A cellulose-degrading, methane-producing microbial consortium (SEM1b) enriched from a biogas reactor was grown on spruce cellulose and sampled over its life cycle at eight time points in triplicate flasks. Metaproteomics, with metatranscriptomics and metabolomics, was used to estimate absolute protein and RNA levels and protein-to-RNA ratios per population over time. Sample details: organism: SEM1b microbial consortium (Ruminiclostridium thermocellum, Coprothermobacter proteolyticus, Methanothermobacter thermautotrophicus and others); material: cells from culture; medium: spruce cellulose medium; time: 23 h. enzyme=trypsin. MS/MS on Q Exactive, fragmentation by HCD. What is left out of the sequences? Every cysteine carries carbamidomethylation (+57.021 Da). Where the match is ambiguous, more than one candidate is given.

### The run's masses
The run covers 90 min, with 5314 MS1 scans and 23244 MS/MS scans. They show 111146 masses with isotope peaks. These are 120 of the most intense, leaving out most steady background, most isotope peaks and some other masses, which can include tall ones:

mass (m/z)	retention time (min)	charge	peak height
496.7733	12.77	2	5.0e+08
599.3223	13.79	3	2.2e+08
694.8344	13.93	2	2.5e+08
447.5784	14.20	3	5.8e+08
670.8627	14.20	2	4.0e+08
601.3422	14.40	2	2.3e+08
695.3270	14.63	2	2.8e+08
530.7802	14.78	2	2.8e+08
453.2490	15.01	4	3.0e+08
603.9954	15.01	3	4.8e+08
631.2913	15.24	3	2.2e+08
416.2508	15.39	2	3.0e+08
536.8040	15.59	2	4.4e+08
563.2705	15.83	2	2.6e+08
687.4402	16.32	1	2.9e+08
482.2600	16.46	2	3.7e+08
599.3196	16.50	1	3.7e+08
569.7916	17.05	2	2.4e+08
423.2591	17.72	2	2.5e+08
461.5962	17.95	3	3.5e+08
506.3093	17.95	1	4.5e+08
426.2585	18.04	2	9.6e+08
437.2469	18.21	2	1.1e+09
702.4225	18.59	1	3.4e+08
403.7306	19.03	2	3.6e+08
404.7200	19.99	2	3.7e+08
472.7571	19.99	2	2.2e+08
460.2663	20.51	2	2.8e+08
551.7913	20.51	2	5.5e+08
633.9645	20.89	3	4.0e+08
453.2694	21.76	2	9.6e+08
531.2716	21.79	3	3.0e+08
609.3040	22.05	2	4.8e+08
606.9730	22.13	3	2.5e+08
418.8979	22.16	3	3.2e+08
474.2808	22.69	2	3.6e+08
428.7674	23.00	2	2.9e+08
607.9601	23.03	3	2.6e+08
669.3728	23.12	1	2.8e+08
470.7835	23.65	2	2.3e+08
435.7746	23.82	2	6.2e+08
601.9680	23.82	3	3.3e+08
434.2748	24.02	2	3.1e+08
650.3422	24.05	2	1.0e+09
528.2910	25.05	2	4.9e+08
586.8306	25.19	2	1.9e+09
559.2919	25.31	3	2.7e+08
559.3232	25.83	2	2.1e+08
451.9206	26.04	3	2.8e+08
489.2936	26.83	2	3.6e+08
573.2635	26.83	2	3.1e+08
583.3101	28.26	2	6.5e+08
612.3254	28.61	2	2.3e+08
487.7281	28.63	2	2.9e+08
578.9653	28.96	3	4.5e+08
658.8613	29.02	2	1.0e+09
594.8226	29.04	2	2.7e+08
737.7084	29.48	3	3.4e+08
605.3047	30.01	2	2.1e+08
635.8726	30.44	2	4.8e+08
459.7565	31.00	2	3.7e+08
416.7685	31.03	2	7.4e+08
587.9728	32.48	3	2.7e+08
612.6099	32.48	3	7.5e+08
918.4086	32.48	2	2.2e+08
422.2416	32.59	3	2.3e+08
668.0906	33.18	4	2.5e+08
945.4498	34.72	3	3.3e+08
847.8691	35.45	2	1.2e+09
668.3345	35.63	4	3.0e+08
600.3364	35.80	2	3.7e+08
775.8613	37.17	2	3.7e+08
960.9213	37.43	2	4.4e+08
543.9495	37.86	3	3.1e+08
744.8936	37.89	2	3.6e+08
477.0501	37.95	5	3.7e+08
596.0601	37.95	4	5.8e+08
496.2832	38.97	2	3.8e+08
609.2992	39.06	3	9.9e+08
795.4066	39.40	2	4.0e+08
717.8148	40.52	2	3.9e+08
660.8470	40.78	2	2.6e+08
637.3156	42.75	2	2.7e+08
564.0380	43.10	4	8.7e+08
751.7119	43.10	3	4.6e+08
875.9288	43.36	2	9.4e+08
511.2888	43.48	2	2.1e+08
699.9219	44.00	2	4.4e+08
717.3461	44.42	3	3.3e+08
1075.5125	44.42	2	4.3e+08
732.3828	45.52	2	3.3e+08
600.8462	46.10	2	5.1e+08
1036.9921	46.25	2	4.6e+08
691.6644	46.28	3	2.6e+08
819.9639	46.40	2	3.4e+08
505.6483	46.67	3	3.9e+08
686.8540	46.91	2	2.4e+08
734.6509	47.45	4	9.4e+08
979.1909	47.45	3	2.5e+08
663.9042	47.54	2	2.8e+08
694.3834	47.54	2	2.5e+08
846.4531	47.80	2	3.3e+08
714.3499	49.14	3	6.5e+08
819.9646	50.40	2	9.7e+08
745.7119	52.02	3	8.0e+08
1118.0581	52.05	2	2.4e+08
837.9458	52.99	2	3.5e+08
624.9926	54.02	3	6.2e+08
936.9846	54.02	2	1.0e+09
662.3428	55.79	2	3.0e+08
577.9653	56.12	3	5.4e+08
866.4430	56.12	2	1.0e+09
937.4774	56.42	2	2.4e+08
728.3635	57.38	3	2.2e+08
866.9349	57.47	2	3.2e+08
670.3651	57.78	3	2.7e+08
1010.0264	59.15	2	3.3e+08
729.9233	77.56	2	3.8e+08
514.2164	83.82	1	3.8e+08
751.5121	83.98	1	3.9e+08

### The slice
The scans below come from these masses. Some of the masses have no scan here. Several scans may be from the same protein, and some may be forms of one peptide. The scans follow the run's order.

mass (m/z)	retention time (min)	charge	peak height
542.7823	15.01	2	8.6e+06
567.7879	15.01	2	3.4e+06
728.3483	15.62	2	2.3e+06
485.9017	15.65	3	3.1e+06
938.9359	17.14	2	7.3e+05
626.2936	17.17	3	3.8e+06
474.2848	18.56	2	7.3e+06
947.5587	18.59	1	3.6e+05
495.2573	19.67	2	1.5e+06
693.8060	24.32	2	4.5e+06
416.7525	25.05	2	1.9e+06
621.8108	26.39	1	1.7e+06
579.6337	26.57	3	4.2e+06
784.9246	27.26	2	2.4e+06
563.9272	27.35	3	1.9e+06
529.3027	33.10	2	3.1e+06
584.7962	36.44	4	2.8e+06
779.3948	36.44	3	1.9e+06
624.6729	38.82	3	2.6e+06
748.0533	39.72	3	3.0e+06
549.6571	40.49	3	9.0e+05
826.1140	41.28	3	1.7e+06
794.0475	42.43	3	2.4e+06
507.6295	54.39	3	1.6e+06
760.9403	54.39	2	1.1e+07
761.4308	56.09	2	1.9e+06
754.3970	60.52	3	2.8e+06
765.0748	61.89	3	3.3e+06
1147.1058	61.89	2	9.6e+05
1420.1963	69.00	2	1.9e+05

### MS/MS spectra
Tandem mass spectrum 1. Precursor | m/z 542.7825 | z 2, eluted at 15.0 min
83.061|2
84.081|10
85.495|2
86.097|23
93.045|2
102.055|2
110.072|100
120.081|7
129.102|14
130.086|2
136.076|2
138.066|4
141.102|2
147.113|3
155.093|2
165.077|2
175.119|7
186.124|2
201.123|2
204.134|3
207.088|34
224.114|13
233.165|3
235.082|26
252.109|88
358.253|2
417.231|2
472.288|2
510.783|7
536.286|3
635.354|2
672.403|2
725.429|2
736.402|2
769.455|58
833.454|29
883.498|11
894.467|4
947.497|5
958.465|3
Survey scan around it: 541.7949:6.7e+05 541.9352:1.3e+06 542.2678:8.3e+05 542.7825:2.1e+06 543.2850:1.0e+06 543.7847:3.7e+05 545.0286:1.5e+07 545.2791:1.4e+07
Interpreted peaks:
Imm-L/I: 86.10
Imm-H: 110.07
y1: 175.12
internal TV: 201.12
a2: 224.11
b2-NH3: 235.08
b2: 252.11
y7++: 417.23
y4-CH4SO: 472.29
prec-CH4SO++: 510.78
y4: 536.29
y5: 635.35
y6-CH4SO: 672.40
y6: 736.40
y7-CH4SO: 769.46
y7: 833.45
y8-CH4SO: 883.50
y8: 947.50
Rank 1: HNPTVTLM(+15.99)R [0.99]

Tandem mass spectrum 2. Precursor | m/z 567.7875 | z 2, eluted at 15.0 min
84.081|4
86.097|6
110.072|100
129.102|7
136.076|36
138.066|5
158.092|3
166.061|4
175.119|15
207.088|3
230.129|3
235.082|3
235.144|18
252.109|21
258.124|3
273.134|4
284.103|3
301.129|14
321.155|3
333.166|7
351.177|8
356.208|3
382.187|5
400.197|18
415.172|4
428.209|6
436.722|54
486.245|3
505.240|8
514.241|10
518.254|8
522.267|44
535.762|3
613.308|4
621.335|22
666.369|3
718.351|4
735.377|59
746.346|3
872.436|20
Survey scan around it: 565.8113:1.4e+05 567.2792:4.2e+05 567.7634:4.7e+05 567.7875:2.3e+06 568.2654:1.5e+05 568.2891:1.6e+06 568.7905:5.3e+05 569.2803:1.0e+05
Interpreted peaks:
Imm-H: 110.07
Imm-Y: 136.08
y1-NH3: 158.09
y1: 175.12
a2: 235.14
internal HN: 252.11
internal YH-CO: 273.13
internal YH: 301.13
y2-NH3: 321.16
internal HNV: 351.18
b3-H2O: 382.19
b3: 400.20
internal YHN: 415.17
y7-NH3++: 428.21
y7++: 436.72
a4: 486.25
y4-NH3: 505.24
b4: 514.24
y8++: 518.25
y4: 522.27
b5: 613.31
y5: 621.34
y6-NH3: 718.35
y6: 735.38
y7: 872.44
Rank 1: VYHNVPSYR [0.75]; alternatively something else [0.25]

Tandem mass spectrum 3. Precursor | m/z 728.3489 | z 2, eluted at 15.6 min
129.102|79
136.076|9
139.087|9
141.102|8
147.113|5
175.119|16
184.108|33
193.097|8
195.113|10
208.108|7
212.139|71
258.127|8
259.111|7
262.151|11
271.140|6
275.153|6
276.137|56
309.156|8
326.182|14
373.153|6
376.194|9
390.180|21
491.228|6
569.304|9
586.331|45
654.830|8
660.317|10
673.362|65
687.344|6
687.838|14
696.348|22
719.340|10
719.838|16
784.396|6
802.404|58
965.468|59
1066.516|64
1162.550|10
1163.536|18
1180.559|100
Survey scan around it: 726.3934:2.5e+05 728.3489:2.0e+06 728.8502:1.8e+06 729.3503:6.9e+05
Interpreted peaks:
Imm-Y: 136.08
y1: 175.12
b2-CH4SO: 212.14
b2-H2O: 258.13
b2-NH3: 259.11
y2: 262.15
b2: 276.14
b3-CH4SO: 326.18
b3-NH3: 373.15
y3: 376.19
b3: 390.18
b4: 491.23
y5-NH3: 569.30
y5: 586.33
y11++: 654.83
y6: 673.36
prec-CH4SO++: 696.35
prec-H2O++: 719.34
prec-NH3++: 719.84
y7-H2O: 784.40
y7: 802.40
y8: 965.47
y9: 1066.52
y10-H2O: 1162.55
y10-NH3: 1163.54
y10: 1180.56
Rank 1: M(+15.99)KNTYESPLNSR [0.99]

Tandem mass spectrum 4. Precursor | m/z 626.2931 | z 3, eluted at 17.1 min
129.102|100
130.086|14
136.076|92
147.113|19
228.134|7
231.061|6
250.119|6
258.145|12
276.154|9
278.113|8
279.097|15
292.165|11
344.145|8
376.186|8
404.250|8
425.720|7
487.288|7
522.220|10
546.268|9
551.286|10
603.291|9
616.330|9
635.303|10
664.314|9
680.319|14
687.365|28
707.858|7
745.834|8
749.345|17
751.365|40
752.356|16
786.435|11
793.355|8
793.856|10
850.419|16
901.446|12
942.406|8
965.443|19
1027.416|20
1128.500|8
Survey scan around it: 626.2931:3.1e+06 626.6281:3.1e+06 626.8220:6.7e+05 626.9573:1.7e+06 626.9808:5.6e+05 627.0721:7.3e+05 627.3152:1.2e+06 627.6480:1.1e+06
Interpreted peaks:
y1-H2O: 129.10
y1-NH3: 130.09
Imm-Y: 136.08
y1: 147.11
internal IN: 228.13
internal DD: 231.06
internal NY-CO: 250.12
y2-H2O: 258.15
y2: 276.15
internal NY: 278.11
internal YD: 279.10
b2: 292.17
internal DDI: 344.15
y6++: 376.19
y3: 404.25
y7++: 425.72
y4-CH4SO: 487.29
b4: 522.22
y4: 551.29
y5-CH4SO: 616.33
b5: 635.30
y6-CH4SO: 687.37
b6: 749.35
y6: 751.37
y7-CH4SO: 786.44
y13++: 793.36
y13++ isotope: 793.86
Rank 1: YKDDINYDVAEM(+15.99)KEK [0.99]

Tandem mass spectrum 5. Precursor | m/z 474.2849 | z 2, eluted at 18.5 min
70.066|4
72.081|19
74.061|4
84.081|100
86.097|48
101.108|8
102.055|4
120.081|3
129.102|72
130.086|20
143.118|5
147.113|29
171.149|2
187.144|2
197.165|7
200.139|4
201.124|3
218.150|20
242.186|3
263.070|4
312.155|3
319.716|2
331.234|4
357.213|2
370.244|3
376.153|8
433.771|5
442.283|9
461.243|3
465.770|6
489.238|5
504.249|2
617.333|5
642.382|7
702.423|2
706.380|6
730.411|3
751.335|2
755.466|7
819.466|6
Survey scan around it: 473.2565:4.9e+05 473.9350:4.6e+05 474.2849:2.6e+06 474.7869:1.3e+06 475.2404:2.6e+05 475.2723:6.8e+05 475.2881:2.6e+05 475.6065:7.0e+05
Interpreted peaks:
Imm-K-NH3: 84.08
Imm-L/I: 86.10
a1: 101.11
y1-H2O: 129.10
y1-NH3: 130.09
y1: 147.11
y2-H2O: 200.14
y2-NH3: 201.12
y2: 218.15
b2: 242.19
y3: 331.23
b3: 357.21
internal LDM(+15.99): 376.15
prec-CH4SO++: 442.28
prec-NH3++: 465.77
internal LDM(+15.99)L: 489.24
b4: 504.25
b5: 617.33
y6-CH4SO: 642.38
a6: 702.42
y6: 706.38
b6: 730.41
y7-CH4SO: 755.47
y7: 819.47
Rank 1: KLDM(+15.99)LIAK [0.99]

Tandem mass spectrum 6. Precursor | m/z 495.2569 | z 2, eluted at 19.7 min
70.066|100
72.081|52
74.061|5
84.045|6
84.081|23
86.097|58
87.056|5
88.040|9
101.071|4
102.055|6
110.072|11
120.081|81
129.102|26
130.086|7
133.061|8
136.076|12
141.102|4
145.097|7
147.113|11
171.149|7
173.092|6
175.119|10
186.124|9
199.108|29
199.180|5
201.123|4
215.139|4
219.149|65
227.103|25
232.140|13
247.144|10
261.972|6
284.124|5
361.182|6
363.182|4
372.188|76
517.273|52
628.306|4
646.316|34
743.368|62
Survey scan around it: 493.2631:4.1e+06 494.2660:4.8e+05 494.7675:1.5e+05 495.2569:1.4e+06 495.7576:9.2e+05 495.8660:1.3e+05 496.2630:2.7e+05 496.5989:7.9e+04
Interpreted peaks:
Imm-P: 70.07
Imm-V: 72.08
Imm-E-H2O: 84.05
Imm-E: 102.06
Imm-F: 120.08
y1: 175.12
internal PE-CO: 199.11
a2: 219.15
internal PE: 227.10
y2: 232.14
b2: 247.14
internal PEG: 284.12
y3: 361.18
y7-H2O++: 363.18
y7++: 372.19
y5: 517.27
y6-H2O: 628.31
y6: 646.32
y7: 743.37
Rank 1: FVPEGVEGR [0.99]

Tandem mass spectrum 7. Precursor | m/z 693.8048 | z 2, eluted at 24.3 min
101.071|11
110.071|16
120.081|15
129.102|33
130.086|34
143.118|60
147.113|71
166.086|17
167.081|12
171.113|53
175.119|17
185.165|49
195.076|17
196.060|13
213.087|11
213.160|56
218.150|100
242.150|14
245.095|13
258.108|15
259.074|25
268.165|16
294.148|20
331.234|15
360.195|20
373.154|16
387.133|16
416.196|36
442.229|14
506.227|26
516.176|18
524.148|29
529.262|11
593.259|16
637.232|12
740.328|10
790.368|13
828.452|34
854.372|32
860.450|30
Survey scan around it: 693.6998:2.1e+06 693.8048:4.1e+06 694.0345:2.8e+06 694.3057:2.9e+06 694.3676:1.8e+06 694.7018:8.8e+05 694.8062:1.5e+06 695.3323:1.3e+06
Interpreted peaks:
Imm-Q: 101.07
Imm-F: 120.08
y1-H2O: 129.10
y1-NH3: 130.09
y1: 147.11
b2-CH4SO: 213.09
b2-H2O: 259.07
y2: 294.15
b3-H2O: 387.13
y4-CH4SO: 442.23
y4: 506.23
b4-H2O: 516.18
y5-CH4SO: 529.26
y5: 593.26
y6: 740.33
Rank 1: EM(+15.99)QELFSPDM(+15.99)K [0.99]

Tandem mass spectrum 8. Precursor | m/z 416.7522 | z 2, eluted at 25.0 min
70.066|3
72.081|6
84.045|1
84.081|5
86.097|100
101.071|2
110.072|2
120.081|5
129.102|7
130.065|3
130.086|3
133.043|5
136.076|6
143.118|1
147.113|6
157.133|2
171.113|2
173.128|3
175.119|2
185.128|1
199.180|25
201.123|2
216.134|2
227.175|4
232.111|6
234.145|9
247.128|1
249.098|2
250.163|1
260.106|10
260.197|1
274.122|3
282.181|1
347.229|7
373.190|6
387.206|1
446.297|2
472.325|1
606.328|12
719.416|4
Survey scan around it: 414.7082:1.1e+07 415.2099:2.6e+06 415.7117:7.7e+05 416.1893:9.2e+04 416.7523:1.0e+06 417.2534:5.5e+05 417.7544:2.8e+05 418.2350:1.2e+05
Interpreted peaks:
Imm-V: 72.08
Imm-K-NH3: 84.08
Imm-L/I: 86.10
y1-H2O: 129.10
y1-NH3: 130.09
Imm-C(cam): 133.04
y1: 147.11
internal IS-CO: 173.13
a2: 199.18
internal IS: 201.12
y2-H2O: 216.13
b2: 227.18
internal CV-CO: 232.11
y2: 234.15
internal CV: 260.11
internal LC: 274.12
y3: 347.23
internal LCV: 373.19
b3: 387.21
y4: 446.30
y5: 606.33
y6: 719.42
Rank 1: LLCVISK [0.99]

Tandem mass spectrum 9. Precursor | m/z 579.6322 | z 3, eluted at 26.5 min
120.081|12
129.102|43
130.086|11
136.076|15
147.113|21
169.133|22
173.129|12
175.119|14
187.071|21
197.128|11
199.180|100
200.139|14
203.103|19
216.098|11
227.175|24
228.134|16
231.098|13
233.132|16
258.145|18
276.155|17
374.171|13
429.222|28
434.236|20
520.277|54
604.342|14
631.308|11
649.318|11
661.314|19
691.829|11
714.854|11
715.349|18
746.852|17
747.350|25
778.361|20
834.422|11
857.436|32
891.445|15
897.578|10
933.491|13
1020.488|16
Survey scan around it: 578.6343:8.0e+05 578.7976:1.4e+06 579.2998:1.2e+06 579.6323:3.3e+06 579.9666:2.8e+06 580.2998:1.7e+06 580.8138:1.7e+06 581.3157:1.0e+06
Interpreted peaks:
Imm-F: 120.08
y1-H2O: 129.10
y1-NH3: 130.09
y1: 147.11
a2: 199.18
internal QS: 216.10
b2: 227.18
y2-H2O: 258.15
y2: 276.16
internal EPF: 374.17
y4: 520.28
y5-H2O: 631.31
y5: 649.32
y11++: 691.83
y12-H2O++: 746.85
y12-NH3++: 747.35
y6: 778.36
y7: 891.45
y8: 1020.49
Rank 1: LLQSM(+15.99)KEIEEPFEK [0.99]

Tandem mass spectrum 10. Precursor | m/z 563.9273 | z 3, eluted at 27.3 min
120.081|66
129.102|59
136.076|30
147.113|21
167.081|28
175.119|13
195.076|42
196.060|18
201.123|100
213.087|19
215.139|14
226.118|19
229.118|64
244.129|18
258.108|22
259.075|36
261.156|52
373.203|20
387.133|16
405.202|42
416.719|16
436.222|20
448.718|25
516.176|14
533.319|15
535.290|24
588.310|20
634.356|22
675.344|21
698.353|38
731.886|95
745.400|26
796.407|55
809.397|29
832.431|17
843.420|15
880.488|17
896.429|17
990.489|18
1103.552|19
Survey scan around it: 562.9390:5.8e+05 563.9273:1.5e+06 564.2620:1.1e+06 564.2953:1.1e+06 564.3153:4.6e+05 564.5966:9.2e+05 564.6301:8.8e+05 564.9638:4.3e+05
Interpreted peaks:
Imm-F: 120.08
y1: 175.12
b2-CH4SO: 213.09
b2-H2O: 259.08
y6-CH4SO++: 373.20
b3-H2O: 387.13
y6++: 405.20
y7-CH4SO++: 416.72
y7++: 448.72
b4-H2O: 516.18
y4-CH4SO: 533.32
y6-CH4SO: 745.40
y6: 809.40
y7-CH4SO: 832.43
y7: 896.43
Rank 1: EM(+15.99)QELFSPDM(+15.99)KFR [0.90]

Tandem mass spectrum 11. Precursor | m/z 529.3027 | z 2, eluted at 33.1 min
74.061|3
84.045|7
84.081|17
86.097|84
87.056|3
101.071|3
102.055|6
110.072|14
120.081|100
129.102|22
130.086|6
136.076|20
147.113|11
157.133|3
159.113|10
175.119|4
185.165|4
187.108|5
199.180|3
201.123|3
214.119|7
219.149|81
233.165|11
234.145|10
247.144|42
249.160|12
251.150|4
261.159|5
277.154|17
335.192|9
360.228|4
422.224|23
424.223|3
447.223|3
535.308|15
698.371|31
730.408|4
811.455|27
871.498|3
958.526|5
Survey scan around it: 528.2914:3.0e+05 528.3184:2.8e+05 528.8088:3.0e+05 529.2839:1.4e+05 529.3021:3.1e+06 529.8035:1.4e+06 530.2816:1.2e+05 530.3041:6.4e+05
Interpreted peaks:
Imm-T: 74.06
Imm-K-NH3: 84.08
Imm-L/I: 86.10
Imm-F: 120.08
y1-H2O: 129.10
y1-NH3: 130.09
Imm-Y: 136.08
y1: 147.11
internal IS: 201.12
a2: 219.15
internal FI-CO: 233.17
y2: 234.15
b2: 247.14
internal IY-CO: 249.16
internal FI: 261.16
internal IY: 277.15
y3: 335.19
b3: 360.23
y4: 422.22
internal FIY: 424.22
y5: 535.31
y6: 698.37
y7: 811.46
y8: 958.53
Rank 1: VFIYISTSK [0.99]

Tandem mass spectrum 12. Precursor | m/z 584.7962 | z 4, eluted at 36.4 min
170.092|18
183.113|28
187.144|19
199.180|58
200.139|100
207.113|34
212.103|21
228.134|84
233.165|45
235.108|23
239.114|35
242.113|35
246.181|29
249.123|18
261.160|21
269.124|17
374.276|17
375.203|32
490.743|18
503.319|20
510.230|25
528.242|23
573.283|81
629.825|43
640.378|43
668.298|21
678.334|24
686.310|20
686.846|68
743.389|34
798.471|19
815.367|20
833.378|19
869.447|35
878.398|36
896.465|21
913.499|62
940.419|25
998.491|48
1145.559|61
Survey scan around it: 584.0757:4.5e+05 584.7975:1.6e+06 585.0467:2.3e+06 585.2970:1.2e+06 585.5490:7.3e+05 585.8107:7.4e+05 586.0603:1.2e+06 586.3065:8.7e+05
Interpreted peaks:
internal LN-CO: 200.14
internal SF-CO: 207.11
internal LN: 228.13
internal FL-CO: 233.17
internal SF: 235.11
b3-H2O: 242.11
y2: 246.18
internal FL: 261.16
y3: 374.28
internal FLN: 375.20
y8-H2O++: 490.74
y4: 503.32
internal DHEK: 510.23
b6-H2O: 528.24
y9++: 573.28
y10++: 629.83
y5: 640.38
y11-NH3++: 678.33
b8-H2O: 686.31
y11++: 686.85
y12++: 743.39
b9-H2O: 833.38
y7: 869.45
y8: 998.49
y9: 1145.56
Rank 1: GTTGTQASFLNLFENDHEKVK [0.99]

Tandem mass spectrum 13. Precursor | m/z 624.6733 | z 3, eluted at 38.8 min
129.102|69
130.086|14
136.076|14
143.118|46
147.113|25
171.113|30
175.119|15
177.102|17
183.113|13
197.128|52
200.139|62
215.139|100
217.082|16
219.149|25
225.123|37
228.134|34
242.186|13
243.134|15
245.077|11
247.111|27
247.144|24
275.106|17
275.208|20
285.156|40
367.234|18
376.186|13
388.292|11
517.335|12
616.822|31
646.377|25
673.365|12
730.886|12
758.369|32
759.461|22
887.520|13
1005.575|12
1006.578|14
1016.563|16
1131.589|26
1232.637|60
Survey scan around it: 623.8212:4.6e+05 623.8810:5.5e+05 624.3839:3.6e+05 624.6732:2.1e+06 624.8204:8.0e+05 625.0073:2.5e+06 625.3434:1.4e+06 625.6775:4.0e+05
Interpreted peaks:
y1-H2O: 129.10
y1-NH3: 130.09
internal LG-CO: 143.12
y1: 147.11
internal LG: 171.11
internal LN-CO: 200.14
a2: 215.14
internal TD: 217.08
b2-H2O: 225.12
internal LN: 228.13
internal LK: 242.19
b2: 243.13
internal DE: 245.08
y2: 275.21
internal GLN: 285.16
y3: 388.29
y4: 517.34
y10++: 616.82
y5: 646.38
y11++: 673.37
y6: 759.46
y7: 887.52
y8: 1016.56
y9: 1131.59
y10: 1232.64
Rank 1: ELGLNITDEQIEELKK [0.99]

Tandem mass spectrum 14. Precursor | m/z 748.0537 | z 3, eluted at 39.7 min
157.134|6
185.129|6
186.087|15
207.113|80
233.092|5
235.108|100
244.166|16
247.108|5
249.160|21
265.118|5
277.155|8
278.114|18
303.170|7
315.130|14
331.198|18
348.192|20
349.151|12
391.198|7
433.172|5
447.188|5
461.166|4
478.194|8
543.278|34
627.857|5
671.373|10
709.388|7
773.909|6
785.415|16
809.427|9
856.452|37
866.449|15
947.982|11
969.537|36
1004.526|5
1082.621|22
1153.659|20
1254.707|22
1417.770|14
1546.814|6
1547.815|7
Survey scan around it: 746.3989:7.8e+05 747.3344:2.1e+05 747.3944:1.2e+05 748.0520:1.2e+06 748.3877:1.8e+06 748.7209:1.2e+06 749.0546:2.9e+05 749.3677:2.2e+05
Interpreted peaks:
internal AL-CO: 157.13
internal AL: 185.13
internal NA: 186.09
a2: 207.11
b2: 235.11
y2: 244.17
internal YT-H2O: 247.11
internal LY-CO: 249.16
internal YT: 265.12
internal LY: 277.16
internal YN: 278.11
internal NAE: 315.13
y3: 331.20
b3: 348.19
internal YNA: 349.15
internal LYN: 391.20
internal YNAE: 478.19
y5: 543.28
y12++: 627.86
y6: 671.37
y13++: 709.39
y14++: 773.91
y7: 785.42
y15++: 809.43
y8: 856.45
y16++: 866.45
y17++: 947.98
y9: 969.54
y18++: 1004.53
y10: 1082.62
y11: 1153.66
y12: 1254.71
y13: 1417.77
y14: 1546.81
y14 isotope: 1547.82
Rank 1: YALYNAEYTALLANKPDSPK [0.99]

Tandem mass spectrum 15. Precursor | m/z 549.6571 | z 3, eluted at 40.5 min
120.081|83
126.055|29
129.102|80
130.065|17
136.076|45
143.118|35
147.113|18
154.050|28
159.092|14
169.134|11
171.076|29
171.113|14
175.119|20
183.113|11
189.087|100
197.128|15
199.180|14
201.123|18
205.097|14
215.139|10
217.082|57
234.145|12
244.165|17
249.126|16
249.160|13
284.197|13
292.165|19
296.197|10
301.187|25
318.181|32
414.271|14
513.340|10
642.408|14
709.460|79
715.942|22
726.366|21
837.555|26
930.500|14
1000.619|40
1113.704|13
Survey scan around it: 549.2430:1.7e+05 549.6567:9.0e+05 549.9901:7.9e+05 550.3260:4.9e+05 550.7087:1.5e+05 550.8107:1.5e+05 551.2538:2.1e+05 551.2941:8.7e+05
Interpreted peaks:
Imm-F: 120.08
y1-H2O: 129.10
Imm-Y: 136.08
internal GI-CO: 143.12
y1: 147.11
internal PV-CO: 169.13
internal GI: 171.11
a2: 189.09
internal PV: 197.13
internal FG: 205.10
b2: 217.08
y2: 244.17
internal GII: 284.20
internal YK: 292.17
internal PVV: 296.20
y3: 301.19
internal FGI: 318.18
y4: 414.27
y5: 513.34
y12++: 642.41
y7: 709.46
y13++: 715.94
y8: 837.56
y9: 1000.62
y10: 1113.70
Rank 1: SEFGIIYKPVVLGPK [0.99]

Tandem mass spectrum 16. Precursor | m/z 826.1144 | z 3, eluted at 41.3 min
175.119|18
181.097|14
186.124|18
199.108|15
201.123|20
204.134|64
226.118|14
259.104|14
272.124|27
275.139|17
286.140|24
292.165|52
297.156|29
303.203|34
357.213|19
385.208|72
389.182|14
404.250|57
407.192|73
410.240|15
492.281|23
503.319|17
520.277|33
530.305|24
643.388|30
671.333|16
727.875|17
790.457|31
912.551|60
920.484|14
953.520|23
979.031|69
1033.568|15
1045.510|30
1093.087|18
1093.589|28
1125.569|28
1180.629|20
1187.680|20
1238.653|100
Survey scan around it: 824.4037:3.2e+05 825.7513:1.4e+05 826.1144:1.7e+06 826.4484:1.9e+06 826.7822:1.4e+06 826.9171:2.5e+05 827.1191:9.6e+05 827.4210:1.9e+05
Interpreted peaks:
internal PT-H2O: 181.10
y2-H2O: 186.12
internal PT: 199.11
internal VT: 201.12
y2: 204.13
internal QP: 226.12
b2-NH3: 275.14
b2: 292.17
internal QPA: 297.16
y3: 303.20
internal KDL: 357.21
b3-H2O: 389.18
y4: 404.25
b3: 407.19
internal PAQL: 410.24
a4: 492.28
y5: 503.32
b4: 520.28
y9: 912.55
y18++: 979.03
y20++: 1093.09
y20++ isotope: 1093.59
y11: 1187.68
Rank 1: YKDLPTLGYTHFQPAQLVTVGK [0.90]

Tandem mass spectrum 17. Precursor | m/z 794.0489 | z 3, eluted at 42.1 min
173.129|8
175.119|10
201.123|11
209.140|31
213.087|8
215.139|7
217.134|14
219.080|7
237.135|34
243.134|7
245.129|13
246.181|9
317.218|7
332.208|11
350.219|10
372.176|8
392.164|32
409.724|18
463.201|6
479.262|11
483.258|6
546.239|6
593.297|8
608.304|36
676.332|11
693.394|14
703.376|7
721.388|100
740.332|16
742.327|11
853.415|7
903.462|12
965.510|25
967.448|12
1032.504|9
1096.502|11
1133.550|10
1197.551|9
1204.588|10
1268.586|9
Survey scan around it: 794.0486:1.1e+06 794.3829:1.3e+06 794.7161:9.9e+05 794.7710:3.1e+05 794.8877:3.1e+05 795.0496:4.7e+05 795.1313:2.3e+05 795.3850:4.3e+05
Interpreted peaks:
a2: 209.14
internal LE-CO: 215.14
internal PF-CO: 217.13
internal M(+15.99)A: 219.08
b2: 237.14
internal LE: 243.13
internal PF: 245.13
y2: 246.18
y3: 317.22
b3-H2O: 332.21
b3: 350.22
internal LEE: 372.18
internal PFM(+15.99): 392.16
b7++: 409.72
internal PFM(+15.99)A: 463.20
b4: 479.26
b8++: 483.26
b5: 608.30
a6: 693.39
b6-H2O: 703.38
b6: 721.39
y6: 740.33
y7: 853.42
b8: 965.51
y9: 1096.50
y10: 1197.55
y11: 1268.59
Rank 1: HVLEELPFM(+15.99)ATENIMM(+31.99)EAVK [0.50]; alternatively HVLEELPFM(+15.99)ATENIM(+31.99)MEAVK [0.40]
Too few site-determining ions to place the modification firmly.

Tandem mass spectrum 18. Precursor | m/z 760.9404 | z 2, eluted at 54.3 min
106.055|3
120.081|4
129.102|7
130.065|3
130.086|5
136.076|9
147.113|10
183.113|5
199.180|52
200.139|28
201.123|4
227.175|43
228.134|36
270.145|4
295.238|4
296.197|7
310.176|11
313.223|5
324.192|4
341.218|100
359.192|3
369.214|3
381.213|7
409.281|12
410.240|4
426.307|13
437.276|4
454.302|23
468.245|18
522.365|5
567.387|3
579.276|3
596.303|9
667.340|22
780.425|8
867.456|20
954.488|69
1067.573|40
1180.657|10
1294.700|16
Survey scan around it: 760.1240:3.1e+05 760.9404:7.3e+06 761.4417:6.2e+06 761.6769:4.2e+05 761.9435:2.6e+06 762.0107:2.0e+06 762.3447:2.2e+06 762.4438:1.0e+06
Interpreted peaks:
y1-H2O: 129.10
y1-NH3: 130.09
Imm-Y: 136.08
y1: 147.11
internal LS-H2O: 183.11
a2: 199.18
internal LN-CO: 200.14
internal LS: 201.12
b2: 227.18
internal LN: 228.13
y2: 310.18
a3: 313.22
b3-NH3: 324.19
b3: 341.22
internal SSIA: 359.19
y3: 381.21
a4: 426.31
b4-NH3: 437.28
b4: 454.30
y4: 468.25
b5: 567.39
y5-NH3: 579.28
y5: 596.30
y6: 667.34
y7: 780.43
y8: 867.46
y9: 954.49
y10: 1067.57
y11: 1180.66
y12: 1294.70
Rank 1: ILNLLSSIAQSAYK [0.99]

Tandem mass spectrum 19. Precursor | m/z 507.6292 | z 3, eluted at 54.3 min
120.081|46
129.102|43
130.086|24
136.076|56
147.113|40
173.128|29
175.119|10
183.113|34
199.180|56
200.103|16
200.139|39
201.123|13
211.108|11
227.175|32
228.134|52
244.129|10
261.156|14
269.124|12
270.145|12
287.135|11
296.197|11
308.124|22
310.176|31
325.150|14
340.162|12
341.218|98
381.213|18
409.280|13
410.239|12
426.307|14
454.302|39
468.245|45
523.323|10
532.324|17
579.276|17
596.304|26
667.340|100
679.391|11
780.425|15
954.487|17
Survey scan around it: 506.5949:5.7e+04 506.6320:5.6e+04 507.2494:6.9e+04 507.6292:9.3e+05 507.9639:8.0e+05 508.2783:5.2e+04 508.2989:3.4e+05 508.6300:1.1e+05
Same neutral mass as scan 18, at another charge and at about the same time. Recurring here: scan 18's y1, y2, y3, y4, y5, y6, y7 and y9.
Interpreted peaks:
y1-H2O: 129.10
y1-NH3: 130.09
Imm-Y: 136.08
y1: 147.11
internal LS-CO: 173.13
internal LS-H2O: 183.11
a2: 199.18
internal AQ: 200.10
internal LN-CO: 200.14
internal LS: 201.12
b2: 227.18
internal LN: 228.13
internal AQS-H2O: 269.12
internal AQS: 287.14
y2: 310.18
b3: 341.22
y3: 381.21
a4: 426.31
b4: 454.30
y4: 468.25
y5-NH3: 579.28
y5: 596.30
y6: 667.34
y7: 780.43
y9: 954.49
Rank 1: ILNLLSSIAQSAYK [0.99]

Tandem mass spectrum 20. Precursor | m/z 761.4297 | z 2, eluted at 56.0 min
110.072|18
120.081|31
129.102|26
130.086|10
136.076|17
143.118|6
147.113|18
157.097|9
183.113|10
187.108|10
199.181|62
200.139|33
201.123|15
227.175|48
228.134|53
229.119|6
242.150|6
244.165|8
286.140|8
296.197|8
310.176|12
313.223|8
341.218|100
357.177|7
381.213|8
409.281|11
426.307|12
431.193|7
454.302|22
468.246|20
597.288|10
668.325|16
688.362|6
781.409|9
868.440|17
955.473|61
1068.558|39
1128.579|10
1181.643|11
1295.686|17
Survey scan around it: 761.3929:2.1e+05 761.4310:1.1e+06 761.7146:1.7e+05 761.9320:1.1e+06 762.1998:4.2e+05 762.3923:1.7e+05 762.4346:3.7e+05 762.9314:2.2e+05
Relative to scan 18, the neutral mass is about 0.98 Da heavier. The peaks in common include that scan's b2, b3, b4, y1, y2, y3 and y4. Moved by the same mass: that scan's y5 to 597.29, y6 to 668.33, y7 to 781.41, y8 to 868.44, y9 to 955.47.
Interpreted peaks:
y1-H2O: 129.10
y1-NH3: 130.09
Imm-Y: 136.08
y1: 147.11
internal LS-H2O: 183.11
a2: 199.18
internal LN-CO: 200.14
internal LS: 201.12
b2: 227.18
internal LN: 228.13
y2: 310.18
a3: 313.22
b3: 341.22
y3: 381.21
a4: 426.31
b4: 454.30
y4: 468.25
y5: 597.29
y6: 668.33
y7: 781.41
y8: 868.44
y9: 955.47
y10: 1068.56
y11: 1181.64
y12: 1295.69
Rank 1: ILNLLSSIAQ(+0.98)SAYK [0.99]

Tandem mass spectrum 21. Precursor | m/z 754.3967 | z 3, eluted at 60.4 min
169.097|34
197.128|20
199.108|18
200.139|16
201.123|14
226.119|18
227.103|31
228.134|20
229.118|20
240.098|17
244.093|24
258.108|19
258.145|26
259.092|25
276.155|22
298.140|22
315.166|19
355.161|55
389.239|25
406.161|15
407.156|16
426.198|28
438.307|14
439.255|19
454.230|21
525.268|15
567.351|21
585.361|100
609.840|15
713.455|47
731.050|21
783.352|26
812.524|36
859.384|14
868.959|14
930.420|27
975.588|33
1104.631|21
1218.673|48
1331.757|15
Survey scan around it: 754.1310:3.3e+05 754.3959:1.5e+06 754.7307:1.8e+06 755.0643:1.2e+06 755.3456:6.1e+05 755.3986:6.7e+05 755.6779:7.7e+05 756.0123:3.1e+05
Interpreted peaks:
b2: 169.10
internal PV: 197.13
internal PQ(+0.98)-CO: 199.11
internal QV-CO: 200.14
internal VE-CO: 201.12
internal PQ(+0.98): 227.10
internal QV: 228.13
internal VE: 229.12
internal NE: 244.09
internal Q(+0.98)Q: 258.11
y2-H2O: 258.15
internal EE: 259.09
y2: 276.16
b3: 298.14
internal PQ(+0.98)Q: 355.16
y3: 389.24
internal EEF: 406.16
internal NEY: 407.16
b4: 426.20
internal KPVL: 438.31
internal PVLE: 439.26
internal PQ(+0.98)QV: 454.23
b5: 525.27
y5-H2O: 567.35
y5: 585.36
y10++: 609.84
y6: 713.46
b7: 783.35
y7: 812.52
y14++: 868.96
b8: 930.42
y8: 975.59
y9: 1104.63
y10: 1218.67
y11: 1331.76
Rank 1: APQ(+0.98)QVEEFINEYVKPVLEK [0.90]; alternatively APQQ(+0.98)VEEFINEYVKPVLEK [0.05]
Too few site-determining ions to place the modification firmly.

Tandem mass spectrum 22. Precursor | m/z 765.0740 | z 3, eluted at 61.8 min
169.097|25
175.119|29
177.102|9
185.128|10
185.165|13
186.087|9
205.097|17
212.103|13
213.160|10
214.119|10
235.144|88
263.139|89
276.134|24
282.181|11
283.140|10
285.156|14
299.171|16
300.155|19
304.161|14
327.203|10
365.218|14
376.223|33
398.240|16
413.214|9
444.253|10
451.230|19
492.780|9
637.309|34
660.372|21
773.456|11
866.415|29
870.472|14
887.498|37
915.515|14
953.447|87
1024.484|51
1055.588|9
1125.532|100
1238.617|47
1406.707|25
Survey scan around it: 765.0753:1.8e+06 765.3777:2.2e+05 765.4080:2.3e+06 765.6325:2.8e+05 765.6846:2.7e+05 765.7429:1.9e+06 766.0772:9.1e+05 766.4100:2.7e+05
Interpreted peaks:
internal PA: 169.10
y1: 175.12
internal AL: 185.13
internal VI-CO: 185.17
internal NA: 186.09
internal NP: 212.10
internal VI: 213.16
internal VN: 214.12
a2: 235.14
b2: 263.14
internal PAI: 282.18
internal NPA: 283.14
internal VNA: 285.16
internal NAL: 299.17
y2: 304.16
internal IVN: 327.20
b3: 376.22
internal IVNA: 398.24
internal NALN: 413.21
y3: 451.23
y4: 637.31
b6: 660.37
b7: 773.46
y6: 866.42
b8-NH3: 870.47
b8: 887.50
y7: 953.45
y8: 1024.48
b10: 1055.59
y9: 1125.53
y10: 1238.62
y12: 1406.71
Rank 1: YVIVNALNPAITASTQWFER [0.99]

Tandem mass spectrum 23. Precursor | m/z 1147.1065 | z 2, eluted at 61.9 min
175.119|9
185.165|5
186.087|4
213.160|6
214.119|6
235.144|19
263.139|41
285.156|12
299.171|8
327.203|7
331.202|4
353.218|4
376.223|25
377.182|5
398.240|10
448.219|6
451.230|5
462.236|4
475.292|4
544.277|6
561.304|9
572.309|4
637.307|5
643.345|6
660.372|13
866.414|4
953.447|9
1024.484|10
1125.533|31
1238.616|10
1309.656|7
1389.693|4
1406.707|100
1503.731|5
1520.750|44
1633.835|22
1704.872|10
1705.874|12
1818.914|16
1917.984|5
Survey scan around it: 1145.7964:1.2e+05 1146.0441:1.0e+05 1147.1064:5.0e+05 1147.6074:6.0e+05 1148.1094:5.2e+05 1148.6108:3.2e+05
Same neutral mass as scan 22, in a different charge state and at about the same time. The peaks in common include scan 22's y3, y4, y6, y7, y8, y9, y10 and y12.
Interpreted peaks:
y1: 175.12
internal VI-CO: 185.17
internal NA: 186.09
internal VI: 213.16
internal VN: 214.12
a2: 235.14
b2: 263.14
internal VNA: 285.16
internal NAL: 299.17
internal IVN: 327.20
b3: 376.22
internal IVNA: 398.24
y3: 451.23
b4: 475.29
b5-NH3: 572.31
y4: 637.31
b6-NH3: 643.35
b6: 660.37
y6: 866.41
y7: 953.45
y8: 1024.48
y9: 1125.53
y10: 1238.62
y11: 1309.66
y12: 1406.71
y13-NH3: 1503.73
y13: 1520.75
y14: 1633.84
y15: 1704.87
y15 isotope: 1705.87
y16: 1818.91
y17: 1917.98
Rank 1: YVIVNALNPAITASTQWFER [0.99]

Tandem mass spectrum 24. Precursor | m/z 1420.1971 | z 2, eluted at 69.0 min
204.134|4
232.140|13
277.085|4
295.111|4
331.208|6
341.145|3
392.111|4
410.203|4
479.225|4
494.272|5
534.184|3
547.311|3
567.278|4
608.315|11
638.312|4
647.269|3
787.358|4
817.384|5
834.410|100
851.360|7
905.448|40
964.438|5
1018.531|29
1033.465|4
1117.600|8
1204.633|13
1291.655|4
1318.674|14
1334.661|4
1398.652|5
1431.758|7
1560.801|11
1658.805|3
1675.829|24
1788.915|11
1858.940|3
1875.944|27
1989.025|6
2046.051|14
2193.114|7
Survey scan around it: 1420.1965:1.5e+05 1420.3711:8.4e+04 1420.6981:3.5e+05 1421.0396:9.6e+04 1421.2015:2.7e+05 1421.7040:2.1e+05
Interpreted peaks:
y2: 232.14
internal EM(+15.99): 277.09
internal M(+15.99)F: 295.11
y3: 331.21
internal PEN: 341.15
internal DEM(+15.99): 392.11
y4: 494.27
y5: 608.32
b6: 647.27
b8-CH4SO: 787.36
y7-NH3: 817.38
y7: 834.41
b8: 851.36
y8: 905.45
b9: 964.44
y9: 1018.53
b10-H2O: 1033.47
y10: 1117.60
y11: 1204.63
y12: 1318.67
y13: 1431.76
y14: 1560.80
y15-NH3: 1658.81
y15: 1675.83
y16: 1788.92
y17: 1875.94
y18: 1989.03
y19: 2046.05
y20: 2193.11
Rank 1: IAADEM(+15.99)FGLSIDELNSVLAPENYVGR [0.99]

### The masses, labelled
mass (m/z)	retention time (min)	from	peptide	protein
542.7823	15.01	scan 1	HNPTVTLM(+15.99)R	Uncharacterized protein, UPF0261 family (A0A1H3EEV4)
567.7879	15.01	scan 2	VYHNVPSYR (uncertain)	-
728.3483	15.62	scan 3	M(+15.99)KNTYESPLNSR	Adenylosuccinate lyase (A3DDE7)
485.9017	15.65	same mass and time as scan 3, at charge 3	M(+15.99)KNTYESPLNSR	Adenylosuccinate lyase (A3DDE7)
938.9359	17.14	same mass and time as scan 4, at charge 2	YKDDINYDVAEM(+15.99)KEK	Adenylosuccinate lyase (A3DDE7)
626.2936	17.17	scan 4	YKDDINYDVAEM(+15.99)KEK	Adenylosuccinate lyase (A3DDE7)
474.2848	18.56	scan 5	KLDM(+15.99)LIAK	Adenylosuccinate lyase (A3DDE7)
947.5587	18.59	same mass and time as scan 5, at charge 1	KLDM(+15.99)LIAK	Adenylosuccinate lyase (A3DDE7)
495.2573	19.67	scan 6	FVPEGVEGR	guaB
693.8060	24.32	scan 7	EM(+15.99)QELFSPDM(+15.99)K	Adenylosuccinate lyase (A3DDE7)
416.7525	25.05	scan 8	LLCVISK	Adenylosuccinate lyase (A3DDE7)
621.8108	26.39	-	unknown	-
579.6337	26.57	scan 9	LLQSM(+15.99)KEIEEPFEK	Adenylosuccinate lyase (A3DDE7)
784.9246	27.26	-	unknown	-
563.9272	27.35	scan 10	EM(+15.99)QELFSPDM(+15.99)KFR	Adenylosuccinate lyase (A3DDE7)
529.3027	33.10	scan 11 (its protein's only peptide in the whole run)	VFIYISTSK	Putative aminotransferase (L7VNF2) (rests on one peptide)
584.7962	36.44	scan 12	GTTGTQASFLNLFENDHEKVK	Adenylosuccinate lyase (A3DDE7)
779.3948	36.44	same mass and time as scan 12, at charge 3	GTTGTQASFLNLFENDHEKVK	Adenylosuccinate lyase (A3DDE7)
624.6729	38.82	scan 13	ELGLNITDEQIEELKK	Adenylosuccinate lyase (A3DDE7)
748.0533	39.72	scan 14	YALYNAEYTALLANKPDSPK	lysA
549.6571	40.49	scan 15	SEFGIIYKPVVLGPK	guaB
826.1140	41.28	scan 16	YKDLPTLGYTHFQPAQLVTVGK	Adenylosuccinate lyase (A3DDE7)
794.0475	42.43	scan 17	HVLEELPFM(+15.99)ATENIMM(+31.99)EAVK (site uncertain)	Adenylosuccinate lyase (A3DDE7)
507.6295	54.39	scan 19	ILNLLSSIAQSAYK	Adenylosuccinate lyase (A3DDE7)
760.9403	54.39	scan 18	ILNLLSSIAQSAYK	Adenylosuccinate lyase (A3DDE7)
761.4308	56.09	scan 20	ILNLLSSIAQ(+0.98)SAYK	Adenylosuccinate lyase (A3DDE7)
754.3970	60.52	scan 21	APQ(+0.98)QVEEFINEYVKPVLEK (site uncertain)	Adenylosuccinate lyase (A3DDE7)
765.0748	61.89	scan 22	YVIVNALNPAITASTQWFER	Adenylosuccinate lyase (A3DDE7)
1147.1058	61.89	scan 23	YVIVNALNPAITASTQWFER	Adenylosuccinate lyase (A3DDE7)
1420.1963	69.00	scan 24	IAADEM(+15.99)FGLSIDELNSVLAPENYVGR	Adenylosuccinate lyase (A3DDE7)

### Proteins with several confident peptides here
- Scans 3, 4, 5, 7, 8, 9, 10, 12, 13, 16, 17, 18, 19, 20, 21, 22, 23 and 24: 15 peptides of Adenylosuccinate lyase (Cthe_0741, A3DDE7, Acetivibrio thermocellus). These scans cover residues 1-12, 17-29, 44-74, 127-133, 141-162, 192-220, 243-256, 263-276, 302-321, 364-383 and 419-463 of its 475 residues.
- Scans 6 and 15: 2 peptides of Inosine-5'-monophosphate dehydrogenase (guaB, B5Y6U0, Coprothermobacter proteolyticus). These scans cover residues 90-104 and 409-417 of its 485 residues.